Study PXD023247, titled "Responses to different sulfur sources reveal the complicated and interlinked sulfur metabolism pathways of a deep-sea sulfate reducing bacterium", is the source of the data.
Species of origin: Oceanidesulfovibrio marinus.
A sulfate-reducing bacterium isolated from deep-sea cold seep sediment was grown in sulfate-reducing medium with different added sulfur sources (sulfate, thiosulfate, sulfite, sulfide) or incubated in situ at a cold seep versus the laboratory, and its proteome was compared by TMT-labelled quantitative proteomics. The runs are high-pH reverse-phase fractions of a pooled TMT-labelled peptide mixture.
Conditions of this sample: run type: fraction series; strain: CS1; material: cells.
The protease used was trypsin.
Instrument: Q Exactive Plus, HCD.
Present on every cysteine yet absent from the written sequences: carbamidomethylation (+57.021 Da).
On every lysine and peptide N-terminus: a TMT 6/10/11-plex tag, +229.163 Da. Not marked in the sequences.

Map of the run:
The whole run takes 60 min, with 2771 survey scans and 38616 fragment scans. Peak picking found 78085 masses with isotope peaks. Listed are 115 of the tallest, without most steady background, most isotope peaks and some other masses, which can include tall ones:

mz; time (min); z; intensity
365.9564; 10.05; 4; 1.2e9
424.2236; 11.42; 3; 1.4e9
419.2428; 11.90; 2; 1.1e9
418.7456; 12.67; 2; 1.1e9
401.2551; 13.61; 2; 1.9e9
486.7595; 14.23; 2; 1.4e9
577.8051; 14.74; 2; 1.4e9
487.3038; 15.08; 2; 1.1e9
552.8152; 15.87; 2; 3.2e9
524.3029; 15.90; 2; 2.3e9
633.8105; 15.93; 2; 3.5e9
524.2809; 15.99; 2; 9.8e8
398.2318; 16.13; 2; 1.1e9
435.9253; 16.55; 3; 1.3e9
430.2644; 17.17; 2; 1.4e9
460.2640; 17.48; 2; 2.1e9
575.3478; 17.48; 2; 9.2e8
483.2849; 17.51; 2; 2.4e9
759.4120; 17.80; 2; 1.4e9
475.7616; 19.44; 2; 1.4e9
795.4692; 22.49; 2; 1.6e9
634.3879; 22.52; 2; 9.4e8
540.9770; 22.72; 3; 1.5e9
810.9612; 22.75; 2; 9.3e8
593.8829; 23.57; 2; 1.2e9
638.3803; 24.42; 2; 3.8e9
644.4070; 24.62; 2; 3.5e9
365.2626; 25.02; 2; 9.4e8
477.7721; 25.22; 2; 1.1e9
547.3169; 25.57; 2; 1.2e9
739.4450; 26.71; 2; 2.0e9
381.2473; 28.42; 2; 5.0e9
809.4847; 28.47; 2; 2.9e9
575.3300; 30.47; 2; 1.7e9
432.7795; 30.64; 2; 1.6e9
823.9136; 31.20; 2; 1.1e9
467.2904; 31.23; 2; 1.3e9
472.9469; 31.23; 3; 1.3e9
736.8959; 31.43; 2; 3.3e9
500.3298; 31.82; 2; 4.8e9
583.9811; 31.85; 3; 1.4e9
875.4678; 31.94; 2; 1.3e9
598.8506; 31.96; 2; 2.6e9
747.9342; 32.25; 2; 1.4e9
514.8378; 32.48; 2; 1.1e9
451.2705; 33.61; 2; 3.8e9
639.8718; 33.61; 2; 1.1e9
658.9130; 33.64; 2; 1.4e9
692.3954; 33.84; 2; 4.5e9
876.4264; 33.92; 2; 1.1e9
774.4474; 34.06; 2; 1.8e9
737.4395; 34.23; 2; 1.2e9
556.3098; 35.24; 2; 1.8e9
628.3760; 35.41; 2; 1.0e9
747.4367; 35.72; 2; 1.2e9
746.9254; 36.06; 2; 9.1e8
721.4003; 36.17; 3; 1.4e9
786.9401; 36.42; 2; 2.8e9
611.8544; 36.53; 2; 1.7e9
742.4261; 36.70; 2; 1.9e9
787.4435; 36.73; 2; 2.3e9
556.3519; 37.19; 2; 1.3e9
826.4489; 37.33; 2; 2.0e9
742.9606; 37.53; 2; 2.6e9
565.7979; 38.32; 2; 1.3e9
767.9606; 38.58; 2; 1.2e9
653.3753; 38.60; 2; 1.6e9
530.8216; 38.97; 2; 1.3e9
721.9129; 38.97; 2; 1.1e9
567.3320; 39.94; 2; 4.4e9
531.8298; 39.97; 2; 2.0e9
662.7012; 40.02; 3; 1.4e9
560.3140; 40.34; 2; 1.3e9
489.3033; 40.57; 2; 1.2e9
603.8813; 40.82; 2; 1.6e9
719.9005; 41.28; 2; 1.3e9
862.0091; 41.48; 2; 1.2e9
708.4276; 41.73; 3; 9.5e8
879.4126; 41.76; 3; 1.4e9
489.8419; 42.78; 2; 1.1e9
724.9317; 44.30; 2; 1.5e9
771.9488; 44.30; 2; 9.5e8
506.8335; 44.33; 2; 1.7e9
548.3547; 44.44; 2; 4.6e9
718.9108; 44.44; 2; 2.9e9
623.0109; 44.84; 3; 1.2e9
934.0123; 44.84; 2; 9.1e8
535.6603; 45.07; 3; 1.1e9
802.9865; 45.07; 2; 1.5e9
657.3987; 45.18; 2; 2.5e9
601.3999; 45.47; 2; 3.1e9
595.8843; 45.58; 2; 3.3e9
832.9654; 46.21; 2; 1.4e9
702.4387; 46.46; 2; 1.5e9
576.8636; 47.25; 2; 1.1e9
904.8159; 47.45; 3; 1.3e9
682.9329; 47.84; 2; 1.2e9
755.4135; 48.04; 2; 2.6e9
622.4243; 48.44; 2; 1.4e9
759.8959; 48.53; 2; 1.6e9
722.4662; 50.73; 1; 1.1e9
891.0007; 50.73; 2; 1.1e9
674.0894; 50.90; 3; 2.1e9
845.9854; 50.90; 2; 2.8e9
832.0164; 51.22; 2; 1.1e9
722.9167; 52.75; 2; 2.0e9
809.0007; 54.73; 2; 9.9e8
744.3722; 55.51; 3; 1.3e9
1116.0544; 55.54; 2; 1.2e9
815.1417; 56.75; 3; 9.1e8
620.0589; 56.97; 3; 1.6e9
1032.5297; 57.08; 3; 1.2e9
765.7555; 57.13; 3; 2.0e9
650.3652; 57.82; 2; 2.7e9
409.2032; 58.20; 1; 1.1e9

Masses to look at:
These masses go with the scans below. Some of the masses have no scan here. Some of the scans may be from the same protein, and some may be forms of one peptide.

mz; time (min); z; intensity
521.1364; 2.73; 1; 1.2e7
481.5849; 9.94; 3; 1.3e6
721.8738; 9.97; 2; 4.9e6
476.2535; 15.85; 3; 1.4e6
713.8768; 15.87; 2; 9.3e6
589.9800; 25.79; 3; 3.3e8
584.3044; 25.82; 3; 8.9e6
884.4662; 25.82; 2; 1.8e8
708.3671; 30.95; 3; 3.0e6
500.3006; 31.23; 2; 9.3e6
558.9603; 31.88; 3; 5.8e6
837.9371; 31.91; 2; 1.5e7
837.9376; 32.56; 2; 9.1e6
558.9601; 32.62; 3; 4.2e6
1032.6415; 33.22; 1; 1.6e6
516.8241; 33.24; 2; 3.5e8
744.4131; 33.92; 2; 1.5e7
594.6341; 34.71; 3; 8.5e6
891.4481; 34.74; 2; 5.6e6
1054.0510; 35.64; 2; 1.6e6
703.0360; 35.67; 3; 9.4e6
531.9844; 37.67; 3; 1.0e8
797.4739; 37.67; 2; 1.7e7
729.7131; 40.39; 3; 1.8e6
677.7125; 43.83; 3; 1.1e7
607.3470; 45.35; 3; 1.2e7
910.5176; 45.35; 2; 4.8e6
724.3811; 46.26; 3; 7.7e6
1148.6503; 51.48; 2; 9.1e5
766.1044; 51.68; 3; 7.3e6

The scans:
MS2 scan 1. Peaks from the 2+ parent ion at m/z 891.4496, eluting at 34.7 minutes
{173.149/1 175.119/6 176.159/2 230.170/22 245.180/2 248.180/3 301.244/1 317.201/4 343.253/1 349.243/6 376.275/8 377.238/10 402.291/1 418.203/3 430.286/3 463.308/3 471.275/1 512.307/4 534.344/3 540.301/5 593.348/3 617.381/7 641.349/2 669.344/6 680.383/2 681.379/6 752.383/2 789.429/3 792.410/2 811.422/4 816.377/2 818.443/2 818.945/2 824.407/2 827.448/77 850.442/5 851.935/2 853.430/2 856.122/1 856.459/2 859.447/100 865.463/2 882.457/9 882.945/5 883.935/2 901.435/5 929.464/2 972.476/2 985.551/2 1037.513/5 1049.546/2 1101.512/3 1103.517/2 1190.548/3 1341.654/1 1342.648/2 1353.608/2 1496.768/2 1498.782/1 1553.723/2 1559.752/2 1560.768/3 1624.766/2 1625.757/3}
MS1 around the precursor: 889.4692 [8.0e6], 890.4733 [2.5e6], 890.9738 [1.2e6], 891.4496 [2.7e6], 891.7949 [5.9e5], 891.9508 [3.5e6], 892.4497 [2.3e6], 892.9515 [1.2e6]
Assignments: intact tag = 230.17, a1 = 349.24, y1 = 376.28, b1 = 377.24, y2 = 463.31, a2 = 512.31, y3 = 534.34, b2 = 540.30, y4-CH4SO = 617.38, a3 = 641.35, b3 = 669.34, y4 = 681.38, b4-CH4SO = 752.38, y6-CH4SO = 789.43, b4 = 816.38, y6 = 853.43, precursor-CH4SO++ = 859.45, b5-CH4SO = 865.46, b5 = 929.46, b7-CH4SO = 1037.51, y8-CH4SO = 1049.55, b7 = 1101.51, y10-CH4SO = 1341.65, y10-CH4SO iso1 = 1342.65
Candidate sequences:
  FYEM(ox)LGDM(ox)ASK | 0.99

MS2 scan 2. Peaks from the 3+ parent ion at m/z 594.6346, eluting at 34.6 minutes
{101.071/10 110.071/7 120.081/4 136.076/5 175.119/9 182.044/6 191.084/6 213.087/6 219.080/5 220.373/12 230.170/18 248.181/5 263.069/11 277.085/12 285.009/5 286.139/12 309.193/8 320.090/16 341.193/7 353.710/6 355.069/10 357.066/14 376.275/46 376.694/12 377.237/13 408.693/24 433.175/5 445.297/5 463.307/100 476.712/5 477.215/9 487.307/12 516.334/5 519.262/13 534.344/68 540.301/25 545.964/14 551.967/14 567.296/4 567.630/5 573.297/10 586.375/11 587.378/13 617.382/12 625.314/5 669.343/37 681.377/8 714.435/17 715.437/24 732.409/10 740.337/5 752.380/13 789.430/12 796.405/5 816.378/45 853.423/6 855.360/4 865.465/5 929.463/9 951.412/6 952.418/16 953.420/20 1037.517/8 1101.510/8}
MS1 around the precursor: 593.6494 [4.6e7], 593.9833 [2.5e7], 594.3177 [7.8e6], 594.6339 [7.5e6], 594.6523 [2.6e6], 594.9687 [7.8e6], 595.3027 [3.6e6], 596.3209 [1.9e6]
The same neutral mass as scan 1, in a different charge state and at about the same time. Recurring here: scan 1's b4, b5, b7, y1, y2, y3, y4 and y6.
Assignments: immonium F = 120.08, immonium Y = 136.08, internal M(ox)A-CO = 191.08, internal M(ox)A = 219.08, intact tag = 230.17, internal DM(ox) = 263.07, internal EM(ox) = 277.09, internal LGD = 286.14, y4-CH4SO++ = 309.19, internal GDM(ox) = 320.09, y4++ = 341.19, y1 = 376.28, b1 = 377.24, internal M(ox)LGD = 433.18, y2-H2O = 445.30, y2 = 463.31, y3-H2O = 516.33, y3 = 534.34, b2 = 540.30, precursor-CH4SO+++ = 573.30, y4-CH4SO = 617.38, b3 = 669.34, y4 = 681.38, y5-CH4SO = 732.41, b4-CH4SO = 752.38, y6-CH4SO = 789.43, y5 = 796.41, b4 = 816.38, y6 = 853.42, b5-CH4SO = 865.47, b5 = 929.46, b7-CH4SO = 1037.52, b7 = 1101.51
Candidate sequences:
  FYEM(ox)LGDM(ox)ASK | 0.99

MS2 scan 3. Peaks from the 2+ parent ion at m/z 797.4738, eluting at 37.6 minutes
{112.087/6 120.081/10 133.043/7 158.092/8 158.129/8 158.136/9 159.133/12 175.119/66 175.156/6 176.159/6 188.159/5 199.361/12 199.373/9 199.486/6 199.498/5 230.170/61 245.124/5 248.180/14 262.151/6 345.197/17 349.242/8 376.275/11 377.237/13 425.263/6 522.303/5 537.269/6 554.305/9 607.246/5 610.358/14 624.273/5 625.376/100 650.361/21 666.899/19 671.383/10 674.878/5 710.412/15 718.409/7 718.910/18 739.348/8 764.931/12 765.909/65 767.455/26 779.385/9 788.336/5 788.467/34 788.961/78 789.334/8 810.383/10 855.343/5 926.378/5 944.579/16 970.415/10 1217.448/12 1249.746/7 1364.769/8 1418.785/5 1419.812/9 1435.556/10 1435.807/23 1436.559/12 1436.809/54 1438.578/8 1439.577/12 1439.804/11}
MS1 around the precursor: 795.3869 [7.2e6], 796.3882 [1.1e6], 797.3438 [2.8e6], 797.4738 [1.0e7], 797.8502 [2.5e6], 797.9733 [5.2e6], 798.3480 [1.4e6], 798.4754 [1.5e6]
Assignments: immonium R-NH3 = 112.09, immonium F = 120.08, y1-NH3 = 158.09, y1 = 175.12, intact tag = 230.17, y2-NH3 = 245.12, y2 = 262.15, b1 = 345.20, y4 = 522.30, b6++ = 610.36, y8++ = 625.38, y5 = 650.36, b7++ = 666.90, b8++ = 710.41, precursor-H2O++ = 788.47, precursor-NH3++ = 788.96, b4 = 944.58, y8 = 1249.75, b8 = 1419.81
Candidate sequences:
  DKLEQFLSR | 0.99

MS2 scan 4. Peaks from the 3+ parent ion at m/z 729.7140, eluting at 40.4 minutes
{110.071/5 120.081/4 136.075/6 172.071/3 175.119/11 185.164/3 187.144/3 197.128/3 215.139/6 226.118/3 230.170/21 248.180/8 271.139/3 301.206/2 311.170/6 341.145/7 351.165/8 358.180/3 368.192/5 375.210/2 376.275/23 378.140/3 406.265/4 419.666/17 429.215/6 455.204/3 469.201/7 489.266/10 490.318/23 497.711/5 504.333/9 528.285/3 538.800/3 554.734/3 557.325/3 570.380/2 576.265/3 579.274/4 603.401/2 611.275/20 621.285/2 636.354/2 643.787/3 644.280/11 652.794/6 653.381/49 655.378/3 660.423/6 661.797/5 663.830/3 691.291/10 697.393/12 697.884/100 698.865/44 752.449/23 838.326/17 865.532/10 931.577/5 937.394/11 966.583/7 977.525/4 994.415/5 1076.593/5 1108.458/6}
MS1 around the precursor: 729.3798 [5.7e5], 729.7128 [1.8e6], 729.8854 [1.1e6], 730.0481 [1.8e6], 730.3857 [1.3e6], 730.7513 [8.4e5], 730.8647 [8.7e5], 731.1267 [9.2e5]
Assignments: immonium Y = 136.08, intact tag = 230.17, internal VGN = 271.14, b1 = 301.21, y1 = 376.28, y2 = 490.32, b3 = 576.27, y3-NH3 = 636.35, y3 = 653.38, b4 = 691.29, y4 = 752.45, b5 = 838.33, y5 = 865.53, b6 = 937.39, y6 = 966.58, b7 = 994.42, b8 = 1108.46
Candidate sequences:
  ACDDM(ox)VGNLTLVYNK | 0.99

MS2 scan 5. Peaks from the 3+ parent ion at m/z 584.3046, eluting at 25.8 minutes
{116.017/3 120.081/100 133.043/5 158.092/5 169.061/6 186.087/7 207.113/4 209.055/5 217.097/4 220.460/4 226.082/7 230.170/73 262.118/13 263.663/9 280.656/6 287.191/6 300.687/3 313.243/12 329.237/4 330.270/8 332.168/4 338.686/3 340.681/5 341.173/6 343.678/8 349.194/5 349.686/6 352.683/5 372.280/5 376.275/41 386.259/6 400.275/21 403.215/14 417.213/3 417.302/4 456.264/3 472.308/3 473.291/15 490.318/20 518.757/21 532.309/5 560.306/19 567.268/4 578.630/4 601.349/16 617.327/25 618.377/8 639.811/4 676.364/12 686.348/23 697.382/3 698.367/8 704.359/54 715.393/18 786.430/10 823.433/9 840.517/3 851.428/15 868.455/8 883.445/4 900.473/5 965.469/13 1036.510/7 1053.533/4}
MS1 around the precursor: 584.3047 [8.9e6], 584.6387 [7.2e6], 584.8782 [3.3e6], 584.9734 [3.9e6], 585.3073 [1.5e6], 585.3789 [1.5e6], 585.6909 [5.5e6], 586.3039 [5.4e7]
Assignments: immonium F = 120.08, immonium C(cam) = 133.04, internal NA-CO = 158.09, internal AN(-nh3) = 169.06, internal NA = 186.09, internal N(-nh3)Q = 226.08, intact tag = 230.17, internal FN = 262.12, b1 = 287.19, y4-NH3++ = 349.69, a2 = 372.28, y1 = 376.28, b2 = 400.28, y2-H2O = 472.31, y2-NH3 = 473.29, y2 = 490.32, a3 = 532.31, b3 = 560.31, precursor-NH3+++ = 578.63, y3-NH3 = 601.35, b4 = 617.33, y3 = 618.38, a5 = 676.36, b5-H2O = 686.35, y4-H2O = 697.38, y4-NH3 = 698.37, b5 = 704.36, y4 = 715.39, y5 = 786.43, a6 = 823.43, b6 = 851.43, y6-NH3 = 883.45, y6 = 900.47, b7 = 965.47, b8 = 1036.51
Candidate sequences:
  GLCGSFNAN(-nh3)QNK | 0.90

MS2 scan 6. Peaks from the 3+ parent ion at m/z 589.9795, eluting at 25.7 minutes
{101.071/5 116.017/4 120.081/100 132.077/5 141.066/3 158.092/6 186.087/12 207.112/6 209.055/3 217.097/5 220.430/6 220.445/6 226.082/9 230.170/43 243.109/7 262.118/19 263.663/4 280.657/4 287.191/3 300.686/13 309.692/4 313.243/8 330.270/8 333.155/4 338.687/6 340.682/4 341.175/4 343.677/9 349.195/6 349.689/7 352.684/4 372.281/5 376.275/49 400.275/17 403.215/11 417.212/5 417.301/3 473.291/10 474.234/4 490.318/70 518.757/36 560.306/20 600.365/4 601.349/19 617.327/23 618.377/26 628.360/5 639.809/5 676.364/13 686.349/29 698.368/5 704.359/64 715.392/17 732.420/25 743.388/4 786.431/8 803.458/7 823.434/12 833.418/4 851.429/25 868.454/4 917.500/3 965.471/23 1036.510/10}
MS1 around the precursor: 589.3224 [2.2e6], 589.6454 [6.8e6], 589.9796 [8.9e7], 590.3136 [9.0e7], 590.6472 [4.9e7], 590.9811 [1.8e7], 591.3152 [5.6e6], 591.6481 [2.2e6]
Relative to scan 5, this peptide measures about 17.02 Da heavier. The peaks in common include that scan's b4, b5, b6, b7, b8, y1, y2 and y3. Shifted by that mass: that scan's y4 to 732.42, y5 to 803.46, y6 to 917.50.
Assignments: immonium Q = 101.07, immonium F = 120.08, internal NA-CO = 158.09, internal NA = 186.09, intact tag = 230.17, internal NQ = 243.11, internal FN = 262.12, b1 = 287.19, y3++ = 309.69, internal FNA = 333.16, a2 = 372.28, y1 = 376.28, b2 = 400.28, y2-NH3 = 473.29, y2 = 490.32, b3 = 560.31, y3-H2O = 600.37, y3-NH3 = 601.35, b4 = 617.33, y3 = 618.38, a5 = 676.36, b5-H2O = 686.35, b5 = 704.36, y4-NH3 = 715.39, y4 = 732.42, y5-NH3 = 786.43, y5 = 803.46, a6 = 823.43, b6-H2O = 833.42, b6 = 851.43, y6 = 917.50, b7 = 965.47, b8 = 1036.51
Candidate sequences:
  GLCGSFNANQNK | 0.99

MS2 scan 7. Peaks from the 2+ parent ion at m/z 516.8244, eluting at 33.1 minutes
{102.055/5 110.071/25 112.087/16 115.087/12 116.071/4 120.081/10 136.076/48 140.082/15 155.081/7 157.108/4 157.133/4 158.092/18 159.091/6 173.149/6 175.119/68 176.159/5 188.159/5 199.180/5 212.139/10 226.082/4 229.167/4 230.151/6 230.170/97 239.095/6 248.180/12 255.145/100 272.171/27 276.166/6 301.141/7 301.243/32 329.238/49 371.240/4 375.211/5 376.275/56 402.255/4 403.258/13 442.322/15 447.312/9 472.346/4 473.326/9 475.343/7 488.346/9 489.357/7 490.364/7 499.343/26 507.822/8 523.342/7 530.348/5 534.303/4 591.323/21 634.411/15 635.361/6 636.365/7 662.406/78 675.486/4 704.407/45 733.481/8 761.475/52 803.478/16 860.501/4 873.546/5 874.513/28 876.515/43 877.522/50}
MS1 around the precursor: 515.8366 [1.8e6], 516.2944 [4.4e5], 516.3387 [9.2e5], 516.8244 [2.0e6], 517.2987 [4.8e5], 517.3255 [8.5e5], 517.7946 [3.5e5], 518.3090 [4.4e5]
Assignments: immonium R-NH3 = 112.09, immonium Y = 136.08, y1-H2O = 157.11, y1-NH3 = 158.09, y1 = 175.12, intact tag = 230.17, y2-NH3 = 255.15, y2 = 272.17, a1 = 301.24, b1 = 329.24, y3 = 371.24, b2 = 442.32, b3 = 499.34, precursor-H2O++ = 507.82, y4 = 534.30, y5 = 591.32, a4 = 634.41, b4 = 662.41, y6 = 704.41, a5 = 733.48, b5 = 761.48
Candidate sequences:
  VLGYVPR | 0.99

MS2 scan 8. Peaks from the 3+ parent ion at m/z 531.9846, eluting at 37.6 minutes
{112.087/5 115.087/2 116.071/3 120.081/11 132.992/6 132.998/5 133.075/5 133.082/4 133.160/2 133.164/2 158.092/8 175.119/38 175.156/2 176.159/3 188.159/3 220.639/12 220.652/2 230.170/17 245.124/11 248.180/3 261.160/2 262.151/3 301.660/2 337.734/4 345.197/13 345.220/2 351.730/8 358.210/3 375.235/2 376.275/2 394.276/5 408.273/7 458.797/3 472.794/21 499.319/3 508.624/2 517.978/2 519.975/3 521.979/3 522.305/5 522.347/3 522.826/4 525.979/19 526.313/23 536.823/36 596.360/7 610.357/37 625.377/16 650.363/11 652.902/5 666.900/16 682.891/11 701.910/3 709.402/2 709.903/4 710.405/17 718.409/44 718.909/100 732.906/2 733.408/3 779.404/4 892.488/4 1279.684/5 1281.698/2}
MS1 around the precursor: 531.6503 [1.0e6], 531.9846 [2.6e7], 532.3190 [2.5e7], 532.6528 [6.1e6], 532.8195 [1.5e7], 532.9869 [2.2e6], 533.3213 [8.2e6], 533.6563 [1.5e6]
The same neutral mass as scan 3, at another charge and at about the same time. Shared peaks include scan 3's b1, b6++, b7++, y1, y2, y4, y5 and y8++.
Assignments: immonium R-NH3 = 112.09, immonium F = 120.08, y1-NH3 = 158.09, y1 = 175.12, intact tag = 230.17, y2-NH3 = 245.12, internal FL = 261.16, y2 = 262.15, b1 = 345.20, b2++ = 351.73, y3-NH3 = 358.21, y3 = 375.24, b3++ = 408.27, b4++ = 472.79, y4 = 522.31, precursor-H2O+++ = 525.98, precursor-NH3+++ = 526.31, b5++ = 536.82, b6++ = 610.36, y8++ = 625.38, y5 = 650.36, b7++ = 666.90, y6 = 779.40, y7 = 892.49
Candidate sequences:
  DKLEQFLSR | 0.99

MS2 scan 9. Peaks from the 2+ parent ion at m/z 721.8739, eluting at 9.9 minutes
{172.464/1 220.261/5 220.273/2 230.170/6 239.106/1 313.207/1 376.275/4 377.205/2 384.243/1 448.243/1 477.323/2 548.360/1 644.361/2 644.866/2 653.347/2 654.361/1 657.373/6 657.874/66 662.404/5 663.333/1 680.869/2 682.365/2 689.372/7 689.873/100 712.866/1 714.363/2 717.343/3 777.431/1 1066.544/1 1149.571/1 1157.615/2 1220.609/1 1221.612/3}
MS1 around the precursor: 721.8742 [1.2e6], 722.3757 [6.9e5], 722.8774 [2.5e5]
Assignments: intact tag = 230.17, y1 = 376.28, b1 = 377.21, b2-CH4SO = 384.24, b2 = 448.24, y2 = 477.32, y3 = 548.36, y4 = 662.40, precursor-CH4SO++ = 689.87, precursor-H2O++ = 712.87, b5-CH4SO = 717.34, y5 = 777.43, y8 = 1066.54
Candidate sequences:
  M(ox)AAM(ox)DNATK | 0.90

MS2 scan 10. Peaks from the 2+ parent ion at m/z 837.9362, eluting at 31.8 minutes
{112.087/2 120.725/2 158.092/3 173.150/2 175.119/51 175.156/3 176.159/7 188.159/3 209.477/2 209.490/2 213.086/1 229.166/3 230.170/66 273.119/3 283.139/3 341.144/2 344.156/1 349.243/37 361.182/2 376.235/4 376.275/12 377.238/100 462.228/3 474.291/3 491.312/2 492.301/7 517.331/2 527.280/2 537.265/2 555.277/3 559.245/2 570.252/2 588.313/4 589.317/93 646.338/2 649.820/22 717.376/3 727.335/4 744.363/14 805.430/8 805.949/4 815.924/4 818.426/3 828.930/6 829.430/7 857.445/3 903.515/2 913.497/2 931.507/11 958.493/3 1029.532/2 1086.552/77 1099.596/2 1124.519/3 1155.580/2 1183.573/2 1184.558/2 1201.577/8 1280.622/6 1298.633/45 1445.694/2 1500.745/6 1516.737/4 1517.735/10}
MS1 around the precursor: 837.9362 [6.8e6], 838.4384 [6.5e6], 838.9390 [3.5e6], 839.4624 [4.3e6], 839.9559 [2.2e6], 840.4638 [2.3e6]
Assignments: immonium R-NH3 = 112.09, y1-NH3 = 158.09, y1 = 175.12, internal PN(deam) = 213.09, intact tag = 230.17, y2-NH3 = 273.12, internal PAN = 283.14, internal PN(deam)GA = 341.14, y3-NH3 = 344.16, a1 = 349.24, y3 = 361.18, b1 = 377.24, y4 = 462.23, b2 = 474.29, internal PN(deam)GATL = 555.28, y5-NH3 = 559.25, internal PANTAD = 570.25, b3 = 589.32, b4 = 646.34, y13++ = 649.82, b5 = 717.38, y7-NH3 = 727.34, y7 = 744.36, b6 = 818.43, precursor-H2O++ = 828.93, precursor-H2O++ iso1 = 829.43, y8 = 857.45, a7 = 903.52, b7-H2O = 913.50, b7 = 931.51, y9 = 958.49, y10 = 1029.53, y11 = 1086.55, b9 = 1099.60, y12-H2O = 1183.57, y12-NH3 = 1184.56, y12 = 1201.58, y13-H2O = 1280.62, y13 = 1298.63, b13 = 1500.75
Candidate sequences:
  FPN(deam)GATLPANTADR | 0.99

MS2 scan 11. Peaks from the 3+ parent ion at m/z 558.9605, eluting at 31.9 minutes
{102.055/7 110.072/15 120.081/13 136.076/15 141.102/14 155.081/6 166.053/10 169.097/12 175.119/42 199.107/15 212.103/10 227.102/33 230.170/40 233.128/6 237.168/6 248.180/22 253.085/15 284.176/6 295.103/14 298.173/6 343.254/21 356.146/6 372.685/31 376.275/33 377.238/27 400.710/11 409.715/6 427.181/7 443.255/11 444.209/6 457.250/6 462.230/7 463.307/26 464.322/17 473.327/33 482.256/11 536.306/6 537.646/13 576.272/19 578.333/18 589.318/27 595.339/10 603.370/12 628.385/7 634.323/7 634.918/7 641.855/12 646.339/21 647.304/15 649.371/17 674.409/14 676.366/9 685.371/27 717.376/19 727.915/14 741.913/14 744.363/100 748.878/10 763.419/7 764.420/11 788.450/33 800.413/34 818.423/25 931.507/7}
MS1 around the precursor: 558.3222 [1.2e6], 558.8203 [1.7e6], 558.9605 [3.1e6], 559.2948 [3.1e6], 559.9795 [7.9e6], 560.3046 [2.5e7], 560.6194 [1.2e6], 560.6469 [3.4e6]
Same neutral mass as scan 10, at another charge and at about the same time. The peaks in common include scan 10's b3, b4, b5, b6, b7, y1, y4 and y7.
Assignments: immonium F = 120.08, y1 = 175.12, intact tag = 230.17, y7++ = 372.69, b1 = 377.24, y4 = 462.23, y5 = 576.27, b3 = 589.32, b4 = 646.34, y6 = 647.30, b5 = 717.38, y7 = 744.36, b6-H2O = 800.41, b6 = 818.42, b7 = 931.51
Candidate sequences:
  FPN(deam)GATLPANTADR | 0.98

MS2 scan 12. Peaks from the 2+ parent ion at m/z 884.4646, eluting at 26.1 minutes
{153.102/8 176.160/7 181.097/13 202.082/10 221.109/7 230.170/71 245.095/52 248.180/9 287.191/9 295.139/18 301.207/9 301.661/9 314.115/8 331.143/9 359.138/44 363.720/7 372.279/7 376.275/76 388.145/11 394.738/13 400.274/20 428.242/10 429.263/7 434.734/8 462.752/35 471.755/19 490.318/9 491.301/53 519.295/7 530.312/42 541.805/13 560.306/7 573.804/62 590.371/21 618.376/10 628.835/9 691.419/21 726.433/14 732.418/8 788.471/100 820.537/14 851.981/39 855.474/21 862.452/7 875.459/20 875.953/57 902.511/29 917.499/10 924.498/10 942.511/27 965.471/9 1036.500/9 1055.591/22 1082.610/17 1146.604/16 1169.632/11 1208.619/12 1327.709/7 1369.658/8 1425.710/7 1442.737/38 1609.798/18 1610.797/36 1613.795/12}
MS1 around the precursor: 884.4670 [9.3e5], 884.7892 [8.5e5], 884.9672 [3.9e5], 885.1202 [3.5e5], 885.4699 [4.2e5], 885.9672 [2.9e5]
The same neutral mass as scan 6, in a different charge state and at about the same time. Recurring here: scan 6's b3, b7, b8, y1, y2, y3, y4 and y6.
Assignments: intact tag = 230.17, b1 = 287.19, a2 = 372.28, y1 = 376.28, b2 = 400.27, y2 = 490.32, b3 = 560.31, y3 = 618.38, y4 = 732.42, precursor-H2O++ = 875.46, precursor-NH3++ = 875.95, y6 = 917.50, b7 = 965.47, b8 = 1036.50, y9 = 1208.62
Candidate sequences:
  GLCGSFNANQNK | 0.99

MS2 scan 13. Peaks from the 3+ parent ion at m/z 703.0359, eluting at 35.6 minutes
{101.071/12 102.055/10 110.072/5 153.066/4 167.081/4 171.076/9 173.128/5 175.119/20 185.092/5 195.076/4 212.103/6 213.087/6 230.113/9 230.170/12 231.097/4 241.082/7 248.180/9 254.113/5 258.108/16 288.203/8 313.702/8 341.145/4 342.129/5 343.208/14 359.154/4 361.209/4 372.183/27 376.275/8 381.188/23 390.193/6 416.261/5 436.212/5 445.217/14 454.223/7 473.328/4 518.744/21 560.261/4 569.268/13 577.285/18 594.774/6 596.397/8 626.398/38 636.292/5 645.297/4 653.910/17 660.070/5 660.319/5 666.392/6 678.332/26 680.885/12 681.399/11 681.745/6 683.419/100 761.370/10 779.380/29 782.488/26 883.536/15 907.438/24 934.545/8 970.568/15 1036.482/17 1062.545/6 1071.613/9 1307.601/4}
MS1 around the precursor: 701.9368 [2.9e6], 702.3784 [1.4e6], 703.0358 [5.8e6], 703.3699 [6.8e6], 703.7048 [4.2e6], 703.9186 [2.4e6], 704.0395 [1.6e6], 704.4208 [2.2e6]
Assignments: immonium Q = 101.07, immonium E = 102.06, y1 = 175.12, internal TQ-H2O = 212.10, internal ET-H2O = 213.09, internal TQ = 230.11, intact tag = 230.17, internal ET = 231.10, internal QE = 258.11, y2 = 288.20, y5++ = 313.70, internal TQE-H2O = 341.15, internal TQE = 359.15, b1 = 361.21, y3 = 416.26, b3 = 577.29, y5 = 626.40, b4-H2O = 660.32, y6-NH3 = 666.39, b4 = 678.33, y6 = 683.42, b5-H2O = 761.37, b5 = 779.38, y7 = 782.49, y8 = 883.54, b6 = 907.44, y9 = 970.57, b7 = 1036.48, y10 = 1071.61, b10-H2O = 1307.60
Candidate sequences:
  MTDTTQETSTVGPLQIR | 0.99

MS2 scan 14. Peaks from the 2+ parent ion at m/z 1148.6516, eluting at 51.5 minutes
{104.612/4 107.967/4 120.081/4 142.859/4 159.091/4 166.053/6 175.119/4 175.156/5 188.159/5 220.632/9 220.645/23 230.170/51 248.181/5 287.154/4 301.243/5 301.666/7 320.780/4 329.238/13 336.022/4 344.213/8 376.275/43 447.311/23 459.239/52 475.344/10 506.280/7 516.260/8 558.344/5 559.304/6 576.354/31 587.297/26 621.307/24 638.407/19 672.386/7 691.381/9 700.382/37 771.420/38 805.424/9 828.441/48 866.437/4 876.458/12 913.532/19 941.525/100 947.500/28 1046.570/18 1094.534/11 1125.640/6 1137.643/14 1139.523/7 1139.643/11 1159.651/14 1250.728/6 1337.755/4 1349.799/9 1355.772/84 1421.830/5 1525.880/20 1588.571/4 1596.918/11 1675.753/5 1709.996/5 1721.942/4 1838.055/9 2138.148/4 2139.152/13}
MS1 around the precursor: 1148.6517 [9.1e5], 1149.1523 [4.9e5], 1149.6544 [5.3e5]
Assignments: intact tag = 230.17, b1 = 344.21, y1 = 376.28, y2 = 447.31, b2 = 459.24, b3 = 516.26, y3-H2O = 558.34, a4 = 559.30, y3 = 576.35, b4 = 587.30, a5 = 672.39, y4 = 691.38, b5 = 700.38, b6 = 771.42, y5 = 805.42, b7 = 828.44, y6 = 876.46, a8 = 913.53, b8 = 941.53, y7 = 947.50, y8 = 1046.57, b10 = 1137.64, precursor-H2O++ = 1139.64, y9 = 1159.65, b11 = 1250.73, y11-H2O = 1337.76, b12 = 1349.80, y11 = 1355.77, y13 = 1525.88, y14 = 1596.92, y15 = 1710.00, y17 = 1838.06
Candidate sequences:
  NN(deam)GALAGLPVLVAANDEAK | 0.99

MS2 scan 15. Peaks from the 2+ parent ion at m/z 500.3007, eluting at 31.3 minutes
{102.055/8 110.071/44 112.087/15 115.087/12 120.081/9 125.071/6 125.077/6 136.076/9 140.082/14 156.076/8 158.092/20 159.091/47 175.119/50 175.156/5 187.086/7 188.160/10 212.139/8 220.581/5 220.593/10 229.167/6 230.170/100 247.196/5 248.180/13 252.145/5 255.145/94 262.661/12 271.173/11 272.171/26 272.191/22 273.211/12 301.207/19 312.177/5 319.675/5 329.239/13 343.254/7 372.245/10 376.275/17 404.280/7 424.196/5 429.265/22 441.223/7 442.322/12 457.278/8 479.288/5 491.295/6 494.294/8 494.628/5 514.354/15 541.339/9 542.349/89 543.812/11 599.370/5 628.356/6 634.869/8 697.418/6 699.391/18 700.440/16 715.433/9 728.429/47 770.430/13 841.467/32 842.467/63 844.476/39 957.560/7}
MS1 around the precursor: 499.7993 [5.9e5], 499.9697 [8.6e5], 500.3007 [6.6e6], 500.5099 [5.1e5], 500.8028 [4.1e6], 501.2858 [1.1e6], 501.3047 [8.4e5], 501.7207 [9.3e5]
Assignments: immonium R-NH3 = 112.09, y1-NH3 = 158.09, immonium W = 159.09, y1 = 175.12, intact tag = 230.17, y2-NH3 = 255.15, y2 = 272.17, a1 = 273.21, b1 = 301.21, b2 = 372.25, b3 = 429.27, y3-NH3 = 441.22, precursor-H2O++ = 491.30, a4 = 514.35, b4 = 542.35, y5 = 628.36, y6 = 699.39, b5 = 728.43
Candidate sequences:
  AAGLWPR | 0.99

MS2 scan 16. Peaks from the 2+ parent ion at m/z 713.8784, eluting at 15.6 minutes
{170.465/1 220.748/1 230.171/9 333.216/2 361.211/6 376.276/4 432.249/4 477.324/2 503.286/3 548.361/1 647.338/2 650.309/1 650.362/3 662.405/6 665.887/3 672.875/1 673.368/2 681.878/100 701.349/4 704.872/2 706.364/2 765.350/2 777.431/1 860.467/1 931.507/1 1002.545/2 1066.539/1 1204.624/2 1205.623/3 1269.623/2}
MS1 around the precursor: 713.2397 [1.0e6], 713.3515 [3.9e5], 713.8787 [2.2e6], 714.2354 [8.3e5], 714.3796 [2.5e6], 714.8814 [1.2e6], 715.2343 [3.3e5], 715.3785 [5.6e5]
Relative to scan 9, the neutral mass is about 15.99 Da lighter. Shared peaks include that scan's y1, y2, y3, y4, y5 and y8. Moved by the same mass: scan 9's b1 to 361.21, b2 to 432.25.
Assignments: intact tag = 230.17, a1 = 333.22, b1 = 361.21, y1 = 376.28, b2 = 432.25, y2 = 477.32, b3 = 503.29, y3 = 548.36, y4 = 662.41, precursor-CH4SO++ = 681.88, b5-CH4SO = 701.35, precursor-H2O++ = 704.87, b5 = 765.35, y5 = 777.43, y6-CH4SO = 860.47, y7-CH4SO = 931.51, y8-CH4SO = 1002.55, y8 = 1066.54
Candidate sequences:
  MAAM(ox)DNATK | 0.99

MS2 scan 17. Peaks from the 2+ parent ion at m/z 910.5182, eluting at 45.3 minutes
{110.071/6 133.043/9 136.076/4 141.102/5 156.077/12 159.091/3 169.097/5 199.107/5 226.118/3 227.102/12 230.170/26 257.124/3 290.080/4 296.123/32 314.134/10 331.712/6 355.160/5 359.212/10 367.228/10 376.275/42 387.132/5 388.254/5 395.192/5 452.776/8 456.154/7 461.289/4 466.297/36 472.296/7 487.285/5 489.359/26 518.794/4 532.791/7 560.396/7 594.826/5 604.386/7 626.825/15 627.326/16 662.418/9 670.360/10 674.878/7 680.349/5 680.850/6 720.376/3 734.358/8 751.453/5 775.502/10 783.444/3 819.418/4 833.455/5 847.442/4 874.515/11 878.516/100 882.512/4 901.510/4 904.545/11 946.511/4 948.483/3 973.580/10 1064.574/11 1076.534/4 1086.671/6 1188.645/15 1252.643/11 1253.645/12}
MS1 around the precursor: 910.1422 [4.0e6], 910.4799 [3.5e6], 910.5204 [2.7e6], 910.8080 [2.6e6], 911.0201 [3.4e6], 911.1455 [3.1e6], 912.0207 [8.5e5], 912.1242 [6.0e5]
Assignments: intact tag = 230.17, b1 = 359.21, y1 = 376.28, b2 = 472.30, y2 = 489.36, y3 = 560.40, b4-CH4SO = 670.36, b4 = 734.36, b5-CH4SO = 783.44, b5 = 847.44, y7 = 874.52, precursor-CH4SO++ = 878.52, b6-CH4SO = 882.51, precursor-H2O++ = 901.51, b6 = 946.51, y8 = 973.58, y9 = 1086.67
Candidate sequences:
  ELM(ox)DIVGGAEALK | 0.99
Likely co-fragmented peptide: HVPVIECPESVPAGEM(ox)FDIK/3 at m/z 910.14, with b2 = 466.30, y3 = 604.39, b4 = 662.42, y4 = 751.45, b5 = 775.50, b6 = 904.55, b7 = 1064.57, y9 = 1252.64

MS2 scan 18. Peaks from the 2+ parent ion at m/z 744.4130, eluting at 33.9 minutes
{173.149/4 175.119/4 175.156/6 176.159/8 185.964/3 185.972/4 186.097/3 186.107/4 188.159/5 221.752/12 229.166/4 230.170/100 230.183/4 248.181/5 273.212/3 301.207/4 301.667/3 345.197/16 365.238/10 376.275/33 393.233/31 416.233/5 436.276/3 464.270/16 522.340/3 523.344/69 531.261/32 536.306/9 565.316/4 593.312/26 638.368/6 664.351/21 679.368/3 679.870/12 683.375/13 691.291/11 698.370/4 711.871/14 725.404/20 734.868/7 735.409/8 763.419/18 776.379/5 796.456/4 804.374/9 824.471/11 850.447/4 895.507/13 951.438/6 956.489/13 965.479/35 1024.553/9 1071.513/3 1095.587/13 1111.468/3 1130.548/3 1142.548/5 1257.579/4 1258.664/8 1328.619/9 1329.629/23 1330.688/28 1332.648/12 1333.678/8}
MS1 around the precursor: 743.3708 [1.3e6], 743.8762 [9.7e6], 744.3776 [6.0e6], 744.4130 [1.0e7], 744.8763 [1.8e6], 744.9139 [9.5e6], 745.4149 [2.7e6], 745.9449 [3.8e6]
Assignments: intact tag = 230.17, a1 = 365.24, y1 = 376.28, b1 = 393.23, a2 = 436.28, b2 = 464.27, y2 = 523.34, a3 = 565.32, b3 = 593.31, y3 = 638.37, b4 = 664.35, y4 = 725.40, precursor-H2O++ = 735.41, b5 = 763.42, y5 = 824.47, b6 = 850.45, y6 = 895.51, b7 = 965.48, y7 = 1024.55, y8 = 1095.59
Candidate sequences:
  YAEAVSDFK | 0.99
Likely co-fragmented peptide: DADCIFCK/2 at m/z 743.88, with b2 = 416.23, b3 = 531.26, y2 = 536.31, y3 = 683.38, b4 = 691.29, y4 = 796.46, b5 = 804.37, b6 = 951.44, y5 = 956.49, y6 = 1071.51, b7 = 1111.47, y7 = 1142.55

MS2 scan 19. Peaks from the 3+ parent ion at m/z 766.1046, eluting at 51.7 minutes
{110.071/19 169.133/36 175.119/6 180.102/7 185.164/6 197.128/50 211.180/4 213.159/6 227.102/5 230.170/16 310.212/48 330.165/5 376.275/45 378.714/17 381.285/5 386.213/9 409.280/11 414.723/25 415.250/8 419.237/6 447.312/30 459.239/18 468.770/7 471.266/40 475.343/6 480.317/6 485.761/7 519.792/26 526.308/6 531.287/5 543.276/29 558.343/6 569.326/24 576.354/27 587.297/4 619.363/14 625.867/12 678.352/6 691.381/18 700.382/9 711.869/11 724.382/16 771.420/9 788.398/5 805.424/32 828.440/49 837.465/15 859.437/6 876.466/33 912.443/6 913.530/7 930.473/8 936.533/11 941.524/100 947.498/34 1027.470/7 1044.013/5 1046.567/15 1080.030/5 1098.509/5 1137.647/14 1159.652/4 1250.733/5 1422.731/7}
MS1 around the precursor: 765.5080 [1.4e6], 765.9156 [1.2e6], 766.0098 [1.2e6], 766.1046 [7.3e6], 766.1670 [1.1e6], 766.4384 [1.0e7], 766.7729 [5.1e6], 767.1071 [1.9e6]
Same neutral mass as scan 14, at another charge and at about the same time. Shared peaks include that scan's y2, y3, y4, y5, y6, y7, y8 and y9.
Assignments: internal PV-CO = 169.13, internal VL-CO = 185.16, internal PV = 197.13, internal VL = 213.16, intact tag = 230.17, internal LPV = 310.21, y1 = 376.28, internal PVLV = 409.28, y2 = 447.31, b2 = 459.24, internal PVLVA = 480.32, y3-H2O = 558.34, y3 = 576.35, b4 = 587.30, y4 = 691.38, b5 = 700.38, b6 = 771.42, y5-NH3 = 788.40, y5 = 805.42, b7 = 828.44, y6-NH3 = 859.44, y6 = 876.47, a8 = 913.53, y7-NH3 = 930.47, b8 = 941.52, y7 = 947.50, y8 = 1046.57, b10 = 1137.65, y9 = 1159.65, b11 = 1250.73
Candidate sequences:
  NN(deam)GALAGLPVLVAANDEAK | 0.85
  N(deam)NGALAGLPVLVAANDEAK | 0.15
These differ only in where the modification sits.

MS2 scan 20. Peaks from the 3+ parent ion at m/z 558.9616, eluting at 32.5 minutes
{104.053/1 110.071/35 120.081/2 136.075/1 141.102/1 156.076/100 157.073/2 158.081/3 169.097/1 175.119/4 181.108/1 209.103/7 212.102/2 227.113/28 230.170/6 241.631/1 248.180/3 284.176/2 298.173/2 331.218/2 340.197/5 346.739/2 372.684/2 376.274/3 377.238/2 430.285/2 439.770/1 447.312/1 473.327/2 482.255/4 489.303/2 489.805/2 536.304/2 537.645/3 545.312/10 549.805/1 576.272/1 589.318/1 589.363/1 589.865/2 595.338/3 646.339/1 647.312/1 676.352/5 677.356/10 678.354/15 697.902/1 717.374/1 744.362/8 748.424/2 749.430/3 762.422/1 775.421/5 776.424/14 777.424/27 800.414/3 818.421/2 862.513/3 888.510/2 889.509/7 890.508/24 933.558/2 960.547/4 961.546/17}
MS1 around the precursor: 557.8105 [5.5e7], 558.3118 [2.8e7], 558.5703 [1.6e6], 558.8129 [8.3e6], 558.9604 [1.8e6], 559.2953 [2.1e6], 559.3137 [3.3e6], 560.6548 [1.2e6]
Same precursor as scan 11. Shared peaks include that scan's b4, b5, b6, y1, y5, y6, y7 and y7++.
Assignments: immonium F = 120.08, y1 = 175.12, intact tag = 230.17, y7++ = 372.68, b1 = 377.24, y5 = 576.27, b3 = 589.32, b4 = 646.34, y6 = 647.31, b5 = 717.37, y7 = 744.36, b6-H2O = 800.41, b6 = 818.42
Candidate sequences:
  FPN(deam)GATLPANTADR | 0.90

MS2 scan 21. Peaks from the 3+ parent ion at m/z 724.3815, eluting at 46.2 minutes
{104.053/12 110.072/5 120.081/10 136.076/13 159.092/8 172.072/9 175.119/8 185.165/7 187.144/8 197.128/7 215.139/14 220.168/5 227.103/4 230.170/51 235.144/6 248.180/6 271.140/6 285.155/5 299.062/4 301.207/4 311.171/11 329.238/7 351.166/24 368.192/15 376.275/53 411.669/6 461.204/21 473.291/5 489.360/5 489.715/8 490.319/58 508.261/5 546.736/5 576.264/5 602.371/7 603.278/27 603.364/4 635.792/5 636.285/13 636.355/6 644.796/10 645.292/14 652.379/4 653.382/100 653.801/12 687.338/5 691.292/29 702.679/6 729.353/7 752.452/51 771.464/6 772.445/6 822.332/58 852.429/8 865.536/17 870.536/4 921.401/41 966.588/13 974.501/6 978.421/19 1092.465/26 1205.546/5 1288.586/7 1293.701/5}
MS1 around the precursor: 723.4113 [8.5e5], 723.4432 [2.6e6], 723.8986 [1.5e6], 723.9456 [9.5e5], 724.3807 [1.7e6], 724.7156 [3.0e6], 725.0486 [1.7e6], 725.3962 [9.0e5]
Relative to scan 4, the neutral mass is about 16.00 Da lighter. Recurring here: that scan's b3, b4, y1, y2, y3, y4, y5 and y6. Moved by the same mass: that scan's b5 to 822.33, b6 to 921.40, b7 to 978.42, b8 to 1092.47.
Assignments: immonium M = 104.05, immonium Y = 136.08, internal GN = 172.07, internal LT-CO = 187.14, internal LT-H2O = 197.13, internal LT = 215.14, intact tag = 230.17, internal VGN = 271.14, internal GNL = 285.16, b1 = 301.21, y1 = 376.28, y2-NH3 = 473.29, y2 = 490.32, b3 = 576.26, y3-NH3 = 636.36, y3 = 653.38, b4 = 691.29, y4 = 752.45, b5 = 822.33, y5 = 865.54, b6 = 921.40, y6 = 966.59, b7 = 978.42, b8 = 1092.47, b9 = 1205.55, b10-H2O = 1288.59
Candidate sequences:
  ACDDMVGNLTLVYNK | 0.99

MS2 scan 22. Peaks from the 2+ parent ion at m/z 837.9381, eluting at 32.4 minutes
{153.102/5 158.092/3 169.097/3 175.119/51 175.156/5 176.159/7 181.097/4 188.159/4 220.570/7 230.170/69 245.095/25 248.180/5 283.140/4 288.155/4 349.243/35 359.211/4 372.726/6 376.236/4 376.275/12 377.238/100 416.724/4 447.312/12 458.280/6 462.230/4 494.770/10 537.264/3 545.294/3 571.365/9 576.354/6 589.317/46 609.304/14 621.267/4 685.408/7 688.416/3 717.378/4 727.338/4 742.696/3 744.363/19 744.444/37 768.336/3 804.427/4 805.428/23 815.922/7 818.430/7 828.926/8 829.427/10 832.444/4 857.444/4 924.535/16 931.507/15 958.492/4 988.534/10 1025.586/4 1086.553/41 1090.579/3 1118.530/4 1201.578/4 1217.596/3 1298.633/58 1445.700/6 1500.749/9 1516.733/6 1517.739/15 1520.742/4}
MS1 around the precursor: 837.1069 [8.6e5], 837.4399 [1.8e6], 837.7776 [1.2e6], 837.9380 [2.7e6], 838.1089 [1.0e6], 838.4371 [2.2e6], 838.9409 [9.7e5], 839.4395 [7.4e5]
Same neutral mass as scan 20, at another charge and at about the same time. Shared peaks include that scan's b1, b3, b5, b6, y1 and y7.
Assignments: y1-NH3 = 158.09, internal PA = 169.10, y1 = 175.12, intact tag = 230.17, internal PAN = 283.14, a1 = 349.24, b1 = 377.24, y4 = 462.23, b3 = 589.32, b5 = 717.38, y7-NH3 = 727.34, y7 = 744.36, b6 = 818.43, precursor-H2O++ = 828.93, precursor-NH3++ = 829.43, y8 = 857.44, b7 = 931.51, y9 = 958.49, y11 = 1086.55, y12 = 1201.58, y13 = 1298.63, b13 = 1500.75
Candidate sequences:
  FPN(deam)GATLPANTADR | 0.99

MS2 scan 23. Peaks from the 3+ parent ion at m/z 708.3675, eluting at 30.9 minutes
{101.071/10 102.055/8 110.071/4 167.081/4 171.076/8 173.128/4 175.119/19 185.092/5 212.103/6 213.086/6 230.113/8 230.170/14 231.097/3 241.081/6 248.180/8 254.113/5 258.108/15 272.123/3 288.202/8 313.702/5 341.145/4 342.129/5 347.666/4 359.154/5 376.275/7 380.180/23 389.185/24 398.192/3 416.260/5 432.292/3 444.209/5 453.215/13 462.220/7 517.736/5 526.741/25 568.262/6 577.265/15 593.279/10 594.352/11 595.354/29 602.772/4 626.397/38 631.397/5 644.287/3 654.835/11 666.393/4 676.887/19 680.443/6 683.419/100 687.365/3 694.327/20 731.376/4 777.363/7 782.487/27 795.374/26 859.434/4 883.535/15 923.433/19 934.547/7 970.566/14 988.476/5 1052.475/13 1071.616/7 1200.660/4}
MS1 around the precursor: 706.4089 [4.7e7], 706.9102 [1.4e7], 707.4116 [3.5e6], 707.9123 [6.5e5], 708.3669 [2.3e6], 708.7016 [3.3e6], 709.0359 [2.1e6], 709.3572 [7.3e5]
Compared with scan 13, the neutral mass is about 15.99 Da heavier. The peaks in common include scan 13's y3, y5, y5++, y6, y7, y8, y9 and y10. Shifted by that mass: that scan's b3 to 593.28, b4 to 694.33, b5 to 795.37, b6 to 923.43, b7 to 1052.48.
Assignments: immonium Q = 101.07, immonium E = 102.06, y1 = 175.12, internal TQ-H2O = 212.10, internal ET-H2O = 213.09, internal TQ = 230.11, intact tag = 230.17, internal ET = 231.10, internal QE = 258.11, y2 = 288.20, y5++ = 313.70, internal TQE-H2O = 341.15, internal TQE = 359.15, y3 = 416.26, b3 = 593.28, y5 = 626.40, y6-NH3 = 666.39, y6 = 683.42, b4 = 694.33, b5-CH4SO = 731.38, b5-H2O = 777.36, y7 = 782.49, b5 = 795.37, b6-CH4SO = 859.43, y8 = 883.54, b6 = 923.43, y9 = 970.57, b7-CH4SO = 988.48, b7 = 1052.48, y10 = 1071.62, y11 = 1200.66
Candidate sequences:
  M(ox)TDTTQETSTVGPLQIR | 0.99

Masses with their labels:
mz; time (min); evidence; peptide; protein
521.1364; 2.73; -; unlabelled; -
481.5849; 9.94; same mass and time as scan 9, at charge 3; M(ox)AAM(ox)DNATK; atpG
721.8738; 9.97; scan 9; M(ox)AAM(ox)DNATK; atpG
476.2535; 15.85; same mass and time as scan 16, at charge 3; MAAM(ox)DNATK; atpG
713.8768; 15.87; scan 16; MAAM(ox)DNATK; atpG
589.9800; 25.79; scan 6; GLCGSFNANQNK; atpG
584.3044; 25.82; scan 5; GLCGSFNAN(-nh3)QNK; atpG
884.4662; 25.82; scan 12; GLCGSFNANQNK; atpG
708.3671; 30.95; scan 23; M(ox)TDTTQETSTVGPLQIR; fabZ
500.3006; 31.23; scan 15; AAGLWPR; Tetratricopeptide repeat protein (A0ABX6NLR1)
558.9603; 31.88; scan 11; FPN(deam)GATLPANTADR; OmpA family protein (A0ABX6NB38)
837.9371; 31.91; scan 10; FPN(deam)GATLPANTADR; OmpA family protein (A0ABX6NB38)
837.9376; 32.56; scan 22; FPN(deam)GATLPANTADR; OmpA family protein (A0ABX6NB38)
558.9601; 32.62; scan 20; FPN(deam)GATLPANTADR; OmpA family protein (A0ABX6NB38)
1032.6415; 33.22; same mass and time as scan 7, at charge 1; VLGYVPR; fabZ
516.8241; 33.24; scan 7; VLGYVPR; fabZ
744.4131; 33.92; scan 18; YAEAVSDFK; Tetratricopeptide repeat protein (A0ABX6NLR1)
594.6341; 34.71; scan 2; FYEM(ox)LGDM(ox)ASK; atpG
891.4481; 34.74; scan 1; FYEM(ox)LGDM(ox)ASK; atpG
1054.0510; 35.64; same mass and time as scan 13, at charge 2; MTDTTQETSTVGPLQIR; fabZ
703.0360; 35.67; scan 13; MTDTTQETSTVGPLQIR; fabZ
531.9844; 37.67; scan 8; DKLEQFLSR; OmpA family protein (A0ABX6NB38)
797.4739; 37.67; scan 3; DKLEQFLSR; OmpA family protein (A0ABX6NB38)
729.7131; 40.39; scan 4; ACDDM(ox)VGNLTLVYNK; atpG
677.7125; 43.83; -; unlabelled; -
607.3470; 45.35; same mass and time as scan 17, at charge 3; ELM(ox)DIVGGAEALK; atpG
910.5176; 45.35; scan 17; ELM(ox)DIVGGAEALK; atpG
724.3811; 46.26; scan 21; ACDDMVGNLTLVYNK; atpG
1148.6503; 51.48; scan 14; NN(deam)GALAGLPVLVAANDEAK; Tetratricopeptide repeat protein (A0ABX6NLR1)
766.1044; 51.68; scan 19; NN(deam)GALAGLPVLVAANDEAK (site uncertain); Tetratricopeptide repeat protein (A0ABX6NLR1)

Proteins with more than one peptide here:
- Scans 1, 2, 4, 5, 6, 9, 12, 16, 17 and 21: 5 peptides of ATP synthase gamma chain (atpG, A0A6P1ZK43). These scans cover residues 49-59, 87-98, 250-273 and 282-294 of its 295 residues.
- Scans 3, 8, 10, 11, 20 and 22: 2 peptides of OmpA family protein (E8L03_02165, A0ABX6NB38). These scans cover residues 40-53 and 118-126 of its 213 residues.
- Scans 7, 13 and 23: 2 peptides of 3-hydroxyacyl-[acyl-carrier-protein] dehydratase FabZ (fabZ, A0A6P1ZAL8). These scans cover residues 1-17 and 35-41 of its 158 residues.
- Scans 14, 15, 18 and 19: 3 peptides of Tetratricopeptide repeat protein (E8L03_19970, A0ABX6NLR1). These scans cover residues 74-92, 154-162 and 252-258 of its 429 residues.